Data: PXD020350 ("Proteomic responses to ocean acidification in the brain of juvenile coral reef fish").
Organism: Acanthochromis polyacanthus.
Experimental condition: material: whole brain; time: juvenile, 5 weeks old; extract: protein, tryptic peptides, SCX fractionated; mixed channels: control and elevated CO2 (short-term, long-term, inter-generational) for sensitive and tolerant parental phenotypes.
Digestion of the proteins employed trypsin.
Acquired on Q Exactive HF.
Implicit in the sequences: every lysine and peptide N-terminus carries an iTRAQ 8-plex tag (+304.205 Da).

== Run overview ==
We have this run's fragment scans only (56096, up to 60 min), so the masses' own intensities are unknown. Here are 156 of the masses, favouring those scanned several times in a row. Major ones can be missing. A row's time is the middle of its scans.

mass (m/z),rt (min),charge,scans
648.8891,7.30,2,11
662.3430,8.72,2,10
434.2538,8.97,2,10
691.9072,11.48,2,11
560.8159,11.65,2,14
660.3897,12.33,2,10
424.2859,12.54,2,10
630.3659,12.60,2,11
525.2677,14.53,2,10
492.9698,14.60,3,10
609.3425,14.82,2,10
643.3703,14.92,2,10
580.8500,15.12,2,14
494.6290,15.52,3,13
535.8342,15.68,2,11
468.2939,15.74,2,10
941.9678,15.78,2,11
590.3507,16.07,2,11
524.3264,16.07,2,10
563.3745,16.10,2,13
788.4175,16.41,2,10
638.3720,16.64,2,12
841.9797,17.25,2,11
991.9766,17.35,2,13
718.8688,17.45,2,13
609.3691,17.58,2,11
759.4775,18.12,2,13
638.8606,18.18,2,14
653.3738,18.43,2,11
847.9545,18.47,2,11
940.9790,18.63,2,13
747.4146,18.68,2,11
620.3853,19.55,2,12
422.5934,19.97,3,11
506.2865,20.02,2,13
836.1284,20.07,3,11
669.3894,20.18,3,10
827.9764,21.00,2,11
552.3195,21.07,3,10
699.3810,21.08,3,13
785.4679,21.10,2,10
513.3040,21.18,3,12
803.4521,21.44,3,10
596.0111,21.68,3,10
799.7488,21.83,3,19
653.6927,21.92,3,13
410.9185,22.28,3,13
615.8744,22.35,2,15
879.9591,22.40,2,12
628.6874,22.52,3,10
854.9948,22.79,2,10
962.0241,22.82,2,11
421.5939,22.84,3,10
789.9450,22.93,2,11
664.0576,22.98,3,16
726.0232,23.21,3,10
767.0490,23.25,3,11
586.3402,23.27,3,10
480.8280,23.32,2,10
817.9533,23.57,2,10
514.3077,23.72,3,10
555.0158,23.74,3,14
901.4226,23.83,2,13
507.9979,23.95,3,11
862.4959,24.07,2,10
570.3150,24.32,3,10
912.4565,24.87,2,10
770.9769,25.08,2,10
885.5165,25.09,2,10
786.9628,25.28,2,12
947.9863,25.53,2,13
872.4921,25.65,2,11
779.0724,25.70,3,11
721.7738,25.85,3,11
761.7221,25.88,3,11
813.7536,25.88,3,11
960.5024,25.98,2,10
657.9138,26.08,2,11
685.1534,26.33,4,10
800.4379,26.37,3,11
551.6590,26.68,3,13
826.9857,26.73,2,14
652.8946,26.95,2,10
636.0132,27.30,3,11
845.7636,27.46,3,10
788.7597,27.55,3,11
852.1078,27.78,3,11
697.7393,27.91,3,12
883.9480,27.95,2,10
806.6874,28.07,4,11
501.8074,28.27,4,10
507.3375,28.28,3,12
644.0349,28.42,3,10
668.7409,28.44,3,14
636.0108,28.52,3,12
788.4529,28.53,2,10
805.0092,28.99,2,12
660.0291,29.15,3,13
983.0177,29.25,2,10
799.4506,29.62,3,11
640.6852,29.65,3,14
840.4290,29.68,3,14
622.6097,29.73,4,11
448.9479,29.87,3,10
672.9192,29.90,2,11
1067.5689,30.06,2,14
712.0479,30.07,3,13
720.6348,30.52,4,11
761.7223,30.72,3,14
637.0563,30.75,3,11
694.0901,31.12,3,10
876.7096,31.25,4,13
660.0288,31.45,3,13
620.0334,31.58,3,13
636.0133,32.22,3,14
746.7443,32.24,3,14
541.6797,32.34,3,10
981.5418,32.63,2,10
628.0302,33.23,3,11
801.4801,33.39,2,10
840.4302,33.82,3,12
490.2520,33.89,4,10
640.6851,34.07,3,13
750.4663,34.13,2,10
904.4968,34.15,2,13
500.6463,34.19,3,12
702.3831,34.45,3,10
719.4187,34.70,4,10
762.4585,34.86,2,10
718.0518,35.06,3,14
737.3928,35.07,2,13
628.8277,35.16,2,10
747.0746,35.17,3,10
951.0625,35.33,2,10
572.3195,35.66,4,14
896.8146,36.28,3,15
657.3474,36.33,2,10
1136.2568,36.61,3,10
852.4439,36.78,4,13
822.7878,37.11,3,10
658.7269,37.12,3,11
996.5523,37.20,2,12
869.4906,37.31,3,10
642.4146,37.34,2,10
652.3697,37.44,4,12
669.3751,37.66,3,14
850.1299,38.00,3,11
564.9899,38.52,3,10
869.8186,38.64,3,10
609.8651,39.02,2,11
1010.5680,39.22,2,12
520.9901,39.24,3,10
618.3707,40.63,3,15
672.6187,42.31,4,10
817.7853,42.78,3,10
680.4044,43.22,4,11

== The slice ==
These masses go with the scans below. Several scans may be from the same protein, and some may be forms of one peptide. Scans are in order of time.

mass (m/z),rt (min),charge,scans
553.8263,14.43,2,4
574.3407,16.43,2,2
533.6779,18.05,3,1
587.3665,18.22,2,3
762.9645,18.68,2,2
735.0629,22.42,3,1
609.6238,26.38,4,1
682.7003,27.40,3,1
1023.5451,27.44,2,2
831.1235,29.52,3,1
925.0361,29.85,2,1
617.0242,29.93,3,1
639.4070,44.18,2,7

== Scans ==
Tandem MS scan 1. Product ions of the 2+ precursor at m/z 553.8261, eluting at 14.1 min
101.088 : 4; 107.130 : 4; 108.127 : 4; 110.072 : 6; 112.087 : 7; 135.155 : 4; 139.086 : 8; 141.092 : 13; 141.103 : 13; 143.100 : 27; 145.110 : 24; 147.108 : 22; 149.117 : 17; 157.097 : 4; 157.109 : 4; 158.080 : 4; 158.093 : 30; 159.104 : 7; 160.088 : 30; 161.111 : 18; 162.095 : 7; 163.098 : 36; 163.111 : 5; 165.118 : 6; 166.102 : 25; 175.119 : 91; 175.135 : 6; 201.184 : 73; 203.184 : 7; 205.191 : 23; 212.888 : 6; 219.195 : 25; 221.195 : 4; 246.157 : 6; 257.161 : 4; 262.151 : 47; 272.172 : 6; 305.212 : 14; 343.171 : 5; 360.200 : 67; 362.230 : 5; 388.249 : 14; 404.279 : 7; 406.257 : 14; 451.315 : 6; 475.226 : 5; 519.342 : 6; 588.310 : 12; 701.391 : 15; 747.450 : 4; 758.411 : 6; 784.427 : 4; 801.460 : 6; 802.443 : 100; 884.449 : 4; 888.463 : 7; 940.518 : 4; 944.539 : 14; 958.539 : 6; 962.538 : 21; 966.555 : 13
ID: TIIDNAR
Confidence: near certain, 99%
Alternative assignments: nothing close
From: Transketolase (A0A3Q1EX22)
Peak assignments: y1 = 175.119; y3 = 360.200; y1-NH3 = 158.093; y6 = 701.391; cleaved tag = 305.212; b1 = 406.257; y5 = 588.310; imm(R-NH3) = 112.087; b2 = 519.342; y2 = 246.157; y3-NH3 = 343.171; y4 = 475.226; b4 = 747.450; y1-H2O = 157.109

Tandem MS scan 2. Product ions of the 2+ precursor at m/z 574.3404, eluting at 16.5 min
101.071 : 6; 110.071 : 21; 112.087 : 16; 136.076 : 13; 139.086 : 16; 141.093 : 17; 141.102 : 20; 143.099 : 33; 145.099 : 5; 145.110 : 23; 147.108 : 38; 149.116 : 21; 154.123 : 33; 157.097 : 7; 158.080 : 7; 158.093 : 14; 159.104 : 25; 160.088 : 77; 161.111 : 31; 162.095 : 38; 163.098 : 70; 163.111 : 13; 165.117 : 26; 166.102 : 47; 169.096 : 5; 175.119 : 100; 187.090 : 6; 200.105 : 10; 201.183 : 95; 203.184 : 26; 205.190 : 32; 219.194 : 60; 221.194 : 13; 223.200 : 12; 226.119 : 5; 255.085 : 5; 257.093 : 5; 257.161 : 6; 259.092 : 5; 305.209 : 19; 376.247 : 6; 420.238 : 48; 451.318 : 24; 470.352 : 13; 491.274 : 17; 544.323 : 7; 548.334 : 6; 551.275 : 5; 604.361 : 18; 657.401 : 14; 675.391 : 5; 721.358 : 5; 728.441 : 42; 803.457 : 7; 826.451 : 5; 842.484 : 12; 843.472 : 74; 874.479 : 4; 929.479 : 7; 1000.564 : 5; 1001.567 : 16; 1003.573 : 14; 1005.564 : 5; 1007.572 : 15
ID: DAIAQAVR
Confidence: near certain, 99%
Alternative assignments: nothing close
From: Transketolase (A0A3Q1EX22)
Peak assignments: y1 = 175.119; b1 = 420.238; y7 = 728.441; cleaved tag = 305.209; b3 = 604.361; b2 = 491.274; imm(R-NH3) = 112.087; y1-NH3 = 158.093; y6 = 657.401; y5 = 544.323; b5 = 803.457; y2-NH3 = 257.161; imm(Q) = 101.071; b4 = 675.391; b6 = 874.479

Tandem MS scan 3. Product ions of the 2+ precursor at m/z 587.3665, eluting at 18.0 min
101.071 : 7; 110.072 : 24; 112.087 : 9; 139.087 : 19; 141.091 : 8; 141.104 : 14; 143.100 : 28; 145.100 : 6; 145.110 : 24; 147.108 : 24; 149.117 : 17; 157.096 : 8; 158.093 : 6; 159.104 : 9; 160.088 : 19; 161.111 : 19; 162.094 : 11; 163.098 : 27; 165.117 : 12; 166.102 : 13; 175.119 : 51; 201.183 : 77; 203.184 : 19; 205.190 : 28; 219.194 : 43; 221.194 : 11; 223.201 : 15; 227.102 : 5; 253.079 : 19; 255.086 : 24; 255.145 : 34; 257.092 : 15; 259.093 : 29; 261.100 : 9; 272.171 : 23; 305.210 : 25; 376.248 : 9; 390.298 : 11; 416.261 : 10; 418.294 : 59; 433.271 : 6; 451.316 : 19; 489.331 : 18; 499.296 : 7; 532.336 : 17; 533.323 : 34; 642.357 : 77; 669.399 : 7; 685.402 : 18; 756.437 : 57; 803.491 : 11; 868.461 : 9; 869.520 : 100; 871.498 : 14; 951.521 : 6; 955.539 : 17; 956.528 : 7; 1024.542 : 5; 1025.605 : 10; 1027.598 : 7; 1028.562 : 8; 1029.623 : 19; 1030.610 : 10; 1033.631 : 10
ID: LAVSQVPR
Confidence: near certain, 99%
Alternative assignments: nothing close
From: Transketolase (A0A3Q1EX22)
Peak assignments: b1 = 418.294; y7 = 756.437; y1 = 175.119; y2-NH3 = 255.145; cleaved tag = 305.210; y2 = 272.171; y6 = 685.402; b2 = 489.331; b5 = 803.491; a1 = 390.298; imm(R-NH3) = 112.087; imm(Q) = 101.071; y4 = 499.296; y1-NH3 = 158.093

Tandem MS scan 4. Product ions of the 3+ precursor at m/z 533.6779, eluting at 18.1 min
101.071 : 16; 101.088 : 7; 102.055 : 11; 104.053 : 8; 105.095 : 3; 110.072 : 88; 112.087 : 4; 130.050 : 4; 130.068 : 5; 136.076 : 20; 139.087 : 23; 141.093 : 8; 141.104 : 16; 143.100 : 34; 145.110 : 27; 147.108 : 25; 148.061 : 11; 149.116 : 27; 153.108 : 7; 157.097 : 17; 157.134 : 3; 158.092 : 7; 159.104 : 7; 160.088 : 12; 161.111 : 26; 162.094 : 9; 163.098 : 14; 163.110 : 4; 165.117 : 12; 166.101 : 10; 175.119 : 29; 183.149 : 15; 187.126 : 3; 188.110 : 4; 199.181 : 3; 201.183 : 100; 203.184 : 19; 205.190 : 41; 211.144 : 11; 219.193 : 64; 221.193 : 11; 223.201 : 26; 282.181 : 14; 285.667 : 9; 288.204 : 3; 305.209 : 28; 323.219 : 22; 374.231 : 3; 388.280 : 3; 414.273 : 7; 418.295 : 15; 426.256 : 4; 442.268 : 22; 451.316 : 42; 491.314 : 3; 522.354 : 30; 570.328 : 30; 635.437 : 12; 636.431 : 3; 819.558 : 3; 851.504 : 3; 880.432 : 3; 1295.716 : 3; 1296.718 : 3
ID: HQPLAIIAK
Confidence: near certain, 99%
Alternative assignments: nothing close
From: Transketolase (A0A3Q1EX22)
Peak assignments: imm(H) = 110.072; y1 = 451.316; b2 = 570.328; y2 = 522.354; cleaved tag = 305.209; b1 = 442.268; imm(Q) = 101.071; int. PLA = 282.181; y3 = 635.437; b2++ = 285.667; a1 = 414.273; b5++ = 426.256; b5 = 851.504; y5 = 819.558

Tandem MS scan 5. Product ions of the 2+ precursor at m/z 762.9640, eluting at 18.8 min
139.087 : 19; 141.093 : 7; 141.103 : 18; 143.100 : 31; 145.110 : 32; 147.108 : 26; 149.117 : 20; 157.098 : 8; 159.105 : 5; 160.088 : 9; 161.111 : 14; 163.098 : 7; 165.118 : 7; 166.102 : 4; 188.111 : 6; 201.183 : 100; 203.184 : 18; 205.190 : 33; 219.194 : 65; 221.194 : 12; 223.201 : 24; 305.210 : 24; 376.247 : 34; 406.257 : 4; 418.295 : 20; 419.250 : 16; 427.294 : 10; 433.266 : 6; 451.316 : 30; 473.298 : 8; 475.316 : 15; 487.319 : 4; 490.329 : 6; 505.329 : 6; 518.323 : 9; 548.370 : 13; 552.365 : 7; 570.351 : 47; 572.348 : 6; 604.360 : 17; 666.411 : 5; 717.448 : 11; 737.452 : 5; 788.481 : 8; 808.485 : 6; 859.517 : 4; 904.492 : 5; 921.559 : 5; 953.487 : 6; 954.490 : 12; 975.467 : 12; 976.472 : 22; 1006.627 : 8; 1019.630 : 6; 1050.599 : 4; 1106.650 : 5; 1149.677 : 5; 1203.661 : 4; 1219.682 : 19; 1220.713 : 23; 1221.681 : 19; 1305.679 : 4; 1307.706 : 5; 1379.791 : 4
ID: AVELAANTK
Confidence: near certain, 99%
Alternative assignments: nothing close
From: Transketolase (A0A3Q1EX22)
Peak assignments: b1 = 376.247; y1 = 451.316; cleaved tag = 305.210; b3 = 604.360; b2 = 475.316; b4 = 717.448; b5 = 788.481; y2 = 552.365; y5 = 808.485; y8 = 1149.677; y3 = 666.411; y4 = 737.452; y6 = 921.559; b6 = 859.517; y7 = 1050.599

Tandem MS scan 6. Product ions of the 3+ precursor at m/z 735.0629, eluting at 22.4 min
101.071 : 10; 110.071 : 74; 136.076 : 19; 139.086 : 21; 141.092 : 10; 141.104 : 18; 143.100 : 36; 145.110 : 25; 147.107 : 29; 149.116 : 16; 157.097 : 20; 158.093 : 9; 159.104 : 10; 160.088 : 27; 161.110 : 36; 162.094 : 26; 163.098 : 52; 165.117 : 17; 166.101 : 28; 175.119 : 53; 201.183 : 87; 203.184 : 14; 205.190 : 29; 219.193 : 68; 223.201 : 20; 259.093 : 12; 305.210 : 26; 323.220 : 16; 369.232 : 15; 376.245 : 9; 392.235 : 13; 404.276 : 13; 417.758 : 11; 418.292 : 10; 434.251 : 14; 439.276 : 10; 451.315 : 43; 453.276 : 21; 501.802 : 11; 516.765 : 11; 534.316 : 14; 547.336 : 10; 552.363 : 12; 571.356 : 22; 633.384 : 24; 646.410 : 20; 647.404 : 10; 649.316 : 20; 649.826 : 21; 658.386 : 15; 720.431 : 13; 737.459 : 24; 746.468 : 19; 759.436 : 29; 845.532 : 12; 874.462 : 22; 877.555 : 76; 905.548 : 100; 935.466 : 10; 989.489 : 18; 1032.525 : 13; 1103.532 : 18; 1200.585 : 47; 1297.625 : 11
ID: RLYPAPPNDDTSPVSLR isolated at M+1
Confidence: near certain, 99%
Alternative assignments: nothing close
From: Transketolase (A0A3Q1EX22)
Peak assignments: b5 = 905.548; a5 = 877.555; y1 = 175.119; y11 = 1200.585; y7 = 759.436; cleaved tag = 305.210; b3 = 737.459; y8 = 874.462; y5 = 571.356; b5++ = 453.276; y12++ = 649.316; imm(Y) = 136.076; y10 = 1103.532; y9 = 989.489; y6 = 658.386; b3++ = 369.232; b3-NH3 = 720.431; b4++ = 417.758; y12 = 1297.625; b6++ = 501.802; y1-NH3 = 158.093

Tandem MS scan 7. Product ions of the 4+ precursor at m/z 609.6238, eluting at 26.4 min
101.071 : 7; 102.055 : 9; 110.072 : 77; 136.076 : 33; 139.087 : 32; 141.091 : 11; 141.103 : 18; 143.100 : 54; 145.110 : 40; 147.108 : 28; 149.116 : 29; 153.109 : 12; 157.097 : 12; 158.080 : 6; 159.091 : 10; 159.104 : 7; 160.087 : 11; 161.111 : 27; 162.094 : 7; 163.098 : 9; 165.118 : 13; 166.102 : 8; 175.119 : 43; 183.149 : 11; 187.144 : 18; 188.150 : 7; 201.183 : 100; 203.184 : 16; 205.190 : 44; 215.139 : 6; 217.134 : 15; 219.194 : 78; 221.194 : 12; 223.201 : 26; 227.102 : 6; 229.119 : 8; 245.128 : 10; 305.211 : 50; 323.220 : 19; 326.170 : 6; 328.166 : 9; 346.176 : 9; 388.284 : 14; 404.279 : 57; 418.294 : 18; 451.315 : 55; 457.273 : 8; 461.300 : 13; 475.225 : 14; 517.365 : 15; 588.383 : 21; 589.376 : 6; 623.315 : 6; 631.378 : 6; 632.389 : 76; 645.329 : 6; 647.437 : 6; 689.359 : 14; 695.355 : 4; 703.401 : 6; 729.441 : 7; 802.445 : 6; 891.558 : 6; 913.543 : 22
ID: VIDPFTIKPLDHK
Confidence: near certain, 99%
Alternative assignments: nothing close
From: Transketolase (A0A3Q1EX22)
Peak assignments: imm(H) = 110.072; b3 = 632.389; b1 = 404.279; y1 = 451.315; cleaved tag = 305.211; y5 = 913.543; y2 = 588.383; b2 = 517.365; int. PFT-H2O = 328.166; int. PFT = 346.176; y5++ = 457.273; b4 = 729.441; y3 = 703.401; int. PFTIK = 891.558; int. IDP = 326.170; int. TIK = 647.437

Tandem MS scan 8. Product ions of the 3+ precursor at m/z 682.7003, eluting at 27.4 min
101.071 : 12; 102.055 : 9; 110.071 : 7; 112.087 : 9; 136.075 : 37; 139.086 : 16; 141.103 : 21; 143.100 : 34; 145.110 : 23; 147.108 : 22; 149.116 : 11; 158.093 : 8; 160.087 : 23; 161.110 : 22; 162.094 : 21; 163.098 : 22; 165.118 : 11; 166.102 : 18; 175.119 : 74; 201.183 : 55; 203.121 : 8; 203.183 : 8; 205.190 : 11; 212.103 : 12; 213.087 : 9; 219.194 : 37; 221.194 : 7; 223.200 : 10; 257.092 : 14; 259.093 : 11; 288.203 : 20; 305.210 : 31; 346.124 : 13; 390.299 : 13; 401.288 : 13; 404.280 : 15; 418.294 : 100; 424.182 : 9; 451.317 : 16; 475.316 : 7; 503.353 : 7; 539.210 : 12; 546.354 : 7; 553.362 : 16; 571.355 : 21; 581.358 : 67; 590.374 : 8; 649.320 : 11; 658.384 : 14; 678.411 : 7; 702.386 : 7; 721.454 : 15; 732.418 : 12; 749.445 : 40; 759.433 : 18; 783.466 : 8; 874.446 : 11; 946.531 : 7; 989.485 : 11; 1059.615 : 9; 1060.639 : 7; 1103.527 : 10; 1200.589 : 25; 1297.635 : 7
ID: LYPAPPNDDTSPVSLR
Confidence: near certain, 99%
Alternative assignments: nothing close
From: Transketolase (A0A3Q1EX22)
Peak assignments: b1 = 418.294; y1 = 175.119; b2 = 581.358; b4 = 749.445; imm(Y) = 136.075; cleaved tag = 305.210; y11 = 1200.589; y5 = 571.355; y2 = 288.203; y7 = 759.433; a2 = 553.362; a4 = 721.454; y6 = 658.384; a1 = 390.299; int. PN = 212.103; int. PPNDD = 539.210; y9 = 989.485; y12++ = 649.320; y10 = 1103.527; imm(R-NH3) = 112.087; int. PPND = 424.182; y1-NH3 = 158.093; b3 = 678.411; y12 = 1297.635

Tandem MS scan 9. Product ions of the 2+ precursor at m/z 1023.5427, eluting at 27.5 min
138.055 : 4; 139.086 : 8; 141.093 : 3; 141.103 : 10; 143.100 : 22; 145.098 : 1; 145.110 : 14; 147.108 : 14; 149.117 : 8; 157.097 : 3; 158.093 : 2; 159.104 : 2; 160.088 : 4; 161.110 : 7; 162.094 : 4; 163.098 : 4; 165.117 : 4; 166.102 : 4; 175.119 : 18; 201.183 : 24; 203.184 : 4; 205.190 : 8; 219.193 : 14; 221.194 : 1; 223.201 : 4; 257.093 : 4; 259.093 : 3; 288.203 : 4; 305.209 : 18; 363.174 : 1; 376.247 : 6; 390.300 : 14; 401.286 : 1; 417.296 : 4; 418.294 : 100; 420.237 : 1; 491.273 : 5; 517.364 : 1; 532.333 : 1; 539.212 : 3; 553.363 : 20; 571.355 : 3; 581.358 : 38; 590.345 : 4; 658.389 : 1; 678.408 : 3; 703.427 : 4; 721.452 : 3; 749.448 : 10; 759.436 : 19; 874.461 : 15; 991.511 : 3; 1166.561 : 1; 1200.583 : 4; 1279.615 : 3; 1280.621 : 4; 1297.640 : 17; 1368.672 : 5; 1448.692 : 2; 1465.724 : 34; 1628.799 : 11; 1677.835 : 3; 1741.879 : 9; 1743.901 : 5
Same neutral mass as scan 8, at another charge and at about the same time. Shared peaks include scan 8's b4, y1, y2, y5, y6, y7, y11 and y12.
ID: LYPAPPNDDTSPVSLR
Confidence: near certain, 99%
Alternative assignments: nothing close
From: Transketolase (A0A3Q1EX22)
Peak assignments: b1 = 418.294; b2 = 581.358; y14 = 1465.724; a2 = 553.363; y7 = 759.436; cleaved tag = 305.209; y1 = 175.119; y12 = 1297.640; y8 = 874.461; a1 = 390.300; y15 = 1628.799; b4 = 749.448; y13 = 1368.672; y11 = 1200.583; y2 = 288.203; y12-H2O M+1 = 1280.621; a4 = 721.452; b3 = 678.408; y5 = 571.355; y12-H2O = 1279.615; int. PPNDD = 539.212; y14-NH3 = 1448.692; y1-NH3 = 158.093; y6 = 658.389

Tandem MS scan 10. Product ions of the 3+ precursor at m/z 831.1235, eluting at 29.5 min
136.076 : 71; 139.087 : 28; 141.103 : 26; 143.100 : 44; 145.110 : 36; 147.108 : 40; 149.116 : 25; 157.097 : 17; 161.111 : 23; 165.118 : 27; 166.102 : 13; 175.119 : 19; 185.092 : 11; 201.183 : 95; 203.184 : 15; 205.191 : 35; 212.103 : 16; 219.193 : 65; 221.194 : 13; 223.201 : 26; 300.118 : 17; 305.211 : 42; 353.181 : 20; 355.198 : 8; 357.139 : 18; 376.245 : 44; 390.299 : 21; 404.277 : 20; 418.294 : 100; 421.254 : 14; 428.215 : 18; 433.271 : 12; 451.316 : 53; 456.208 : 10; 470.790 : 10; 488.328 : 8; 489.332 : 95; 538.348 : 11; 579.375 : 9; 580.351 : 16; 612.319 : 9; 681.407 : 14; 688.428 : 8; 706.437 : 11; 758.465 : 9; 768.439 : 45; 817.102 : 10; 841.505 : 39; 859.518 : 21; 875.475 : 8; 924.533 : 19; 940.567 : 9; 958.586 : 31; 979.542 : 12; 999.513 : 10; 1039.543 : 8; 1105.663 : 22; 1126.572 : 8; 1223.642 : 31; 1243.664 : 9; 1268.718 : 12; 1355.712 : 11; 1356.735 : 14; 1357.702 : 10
ID: AIPTATVFYPSDGVSTEK
Confidence: near certain, 99%
Alternative assignments: nothing close
From: Transketolase (A0A3Q1EX22)
Peak assignments: b2 = 489.332; imm(Y) = 136.076; y1 = 451.316; y4 = 768.439; b1 = 376.245; cleaved tag = 305.211; b6-H2O = 841.505; y9 = 1223.642; b7 = 958.586; b8 = 1105.663; b6 = 859.518; y6 = 924.533; int. PSDG = 357.139; int. PSD = 300.118; y2 = 580.351; y3 = 681.407; b9 = 1268.718; int. PSDGV = 456.208; b5 = 758.465; y9++ = 612.319; b7-H2O = 940.567; y7 = 1039.543; y8 = 1126.572

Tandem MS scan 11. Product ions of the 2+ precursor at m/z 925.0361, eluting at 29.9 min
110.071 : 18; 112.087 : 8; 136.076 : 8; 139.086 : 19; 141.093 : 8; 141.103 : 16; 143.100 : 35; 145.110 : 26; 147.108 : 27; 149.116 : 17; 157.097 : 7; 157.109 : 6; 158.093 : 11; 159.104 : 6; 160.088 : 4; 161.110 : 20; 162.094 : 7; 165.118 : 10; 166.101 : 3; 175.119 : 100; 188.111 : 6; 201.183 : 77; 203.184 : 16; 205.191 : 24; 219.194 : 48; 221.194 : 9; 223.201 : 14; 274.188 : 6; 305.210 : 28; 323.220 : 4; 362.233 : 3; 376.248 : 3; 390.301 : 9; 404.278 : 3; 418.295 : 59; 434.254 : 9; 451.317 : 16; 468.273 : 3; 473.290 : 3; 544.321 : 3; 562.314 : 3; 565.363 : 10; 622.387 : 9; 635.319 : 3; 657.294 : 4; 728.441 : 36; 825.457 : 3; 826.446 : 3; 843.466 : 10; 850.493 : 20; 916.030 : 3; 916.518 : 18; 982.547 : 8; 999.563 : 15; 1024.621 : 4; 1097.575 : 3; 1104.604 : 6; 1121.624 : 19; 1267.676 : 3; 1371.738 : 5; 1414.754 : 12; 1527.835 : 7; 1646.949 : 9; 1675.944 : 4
Compared with scan 2, the neutral mass is about 701.39 Da heavier. The peaks in common include that scan's y1, y5 and y7. Shifted by that mass: that scan's b1 to 1121.624 (b7 here).
ID: IFGIDRDAIAQAVR
Confidence: near certain, 99%
Alternative assignments: nothing close
From: Transketolase (A0A3Q1EX22)
Peak assignments: y1 = 175.119; b1 = 418.295; y7 = 728.441; cleaved tag = 305.210; b5 = 850.493; b7 = 1121.624; parent-NH3++ = 916.518; y9 = 999.563; y13-NH3 = 1414.754; y1-NH3 = 158.093; y8 = 843.466; b2 = 565.363; a1 = 390.301; b3 = 622.387; y9-NH3 = 982.547; imm(R-NH3) = 112.087; b7-NH3 = 1104.604; y2 = 274.188; y1-H2O = 157.109; y10-NH3 = 1097.575; y5 = 544.321; y8-H2O = 825.457; parent-H2O++ = 916.030; y12-NH3 = 1267.676; y8-NH3 = 826.446

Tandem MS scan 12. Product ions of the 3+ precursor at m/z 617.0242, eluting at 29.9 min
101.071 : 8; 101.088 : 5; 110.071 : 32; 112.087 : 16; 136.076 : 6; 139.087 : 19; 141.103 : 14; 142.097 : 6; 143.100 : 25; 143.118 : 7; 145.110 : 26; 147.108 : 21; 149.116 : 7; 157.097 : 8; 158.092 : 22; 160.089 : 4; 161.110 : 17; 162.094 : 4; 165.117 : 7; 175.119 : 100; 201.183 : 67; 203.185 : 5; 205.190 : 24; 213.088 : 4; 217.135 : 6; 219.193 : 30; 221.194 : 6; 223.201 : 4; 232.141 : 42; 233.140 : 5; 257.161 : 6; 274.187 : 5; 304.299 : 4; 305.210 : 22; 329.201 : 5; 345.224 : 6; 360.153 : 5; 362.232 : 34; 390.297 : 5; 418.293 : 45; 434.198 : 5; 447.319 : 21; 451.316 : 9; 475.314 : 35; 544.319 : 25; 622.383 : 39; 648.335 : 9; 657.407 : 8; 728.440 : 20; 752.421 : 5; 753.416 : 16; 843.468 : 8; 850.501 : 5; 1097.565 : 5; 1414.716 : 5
The same neutral mass as scan 11, in a different charge state and at about the same time. Recurring here: that scan's b1, b3, b5, y1, y2, y5, y7 and y8.
ID: IFGIDRDAIAQAVR
Confidence: near certain, 99%
Alternative assignments: nothing close
From: Transketolase (A0A3Q1EX22)
Peak assignments: y1 = 175.119; b1 = 418.293; b3 = 622.383; y5 = 544.319; y1-NH3 = 158.092; cleaved tag = 305.210; y7 = 728.440; imm(R-NH3) = 112.087; y6 = 657.407; y8 = 843.468; imm(Q) = 101.071; y2-NH3 = 257.161; y3 = 345.224; a1 = 390.297; y6++ = 329.201; b5 = 850.501; y10-NH3 = 1097.565; y2 = 274.187

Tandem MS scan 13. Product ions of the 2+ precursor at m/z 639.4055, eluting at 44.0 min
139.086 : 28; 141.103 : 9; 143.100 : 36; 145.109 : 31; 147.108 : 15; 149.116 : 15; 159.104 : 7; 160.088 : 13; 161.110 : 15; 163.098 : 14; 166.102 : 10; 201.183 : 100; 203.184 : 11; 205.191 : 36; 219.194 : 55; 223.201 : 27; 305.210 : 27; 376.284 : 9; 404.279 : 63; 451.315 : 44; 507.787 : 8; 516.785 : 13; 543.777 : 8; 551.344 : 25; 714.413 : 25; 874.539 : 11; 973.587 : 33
ID: none found

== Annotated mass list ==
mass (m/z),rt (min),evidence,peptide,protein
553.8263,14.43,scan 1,TIIDNAR,Transketolase (A0A3Q1EX22)
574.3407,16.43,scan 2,DAIAQAVR,Transketolase (A0A3Q1EX22)
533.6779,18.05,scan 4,HQPLAIIAK,Transketolase (A0A3Q1EX22)
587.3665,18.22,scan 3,LAVSQVPR,Transketolase (A0A3Q1EX22)
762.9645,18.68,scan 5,AVELAANTK,Transketolase (A0A3Q1EX22)
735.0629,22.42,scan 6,RLYPAPPNDDTSPVSLR isolated at M+1,Transketolase (A0A3Q1EX22)
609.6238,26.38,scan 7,VIDPFTIKPLDHK,Transketolase (A0A3Q1EX22)
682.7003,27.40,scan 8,LYPAPPNDDTSPVSLR,Transketolase (A0A3Q1EX22)
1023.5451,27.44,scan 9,LYPAPPNDDTSPVSLR,Transketolase (A0A3Q1EX22)
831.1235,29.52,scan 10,AIPTATVFYPSDGVSTEK,Transketolase (A0A3Q1EX22)
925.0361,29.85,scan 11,IFGIDRDAIAQAVR,Transketolase (A0A3Q1EX22)
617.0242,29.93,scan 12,IFGIDRDAIAQAVR,Transketolase (A0A3Q1EX22)
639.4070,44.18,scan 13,unlabelled,-

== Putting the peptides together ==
- Scans 1, 2, 3, 4, 5, 6, 7, 8, 9, 10, 11 and 12: 10 peptides of Transketolase (A0A3Q1EX22). These scans cover residues 233-241, 284-300, 440-466, 532-551, 588-595 and 605-618 of its 628 residues.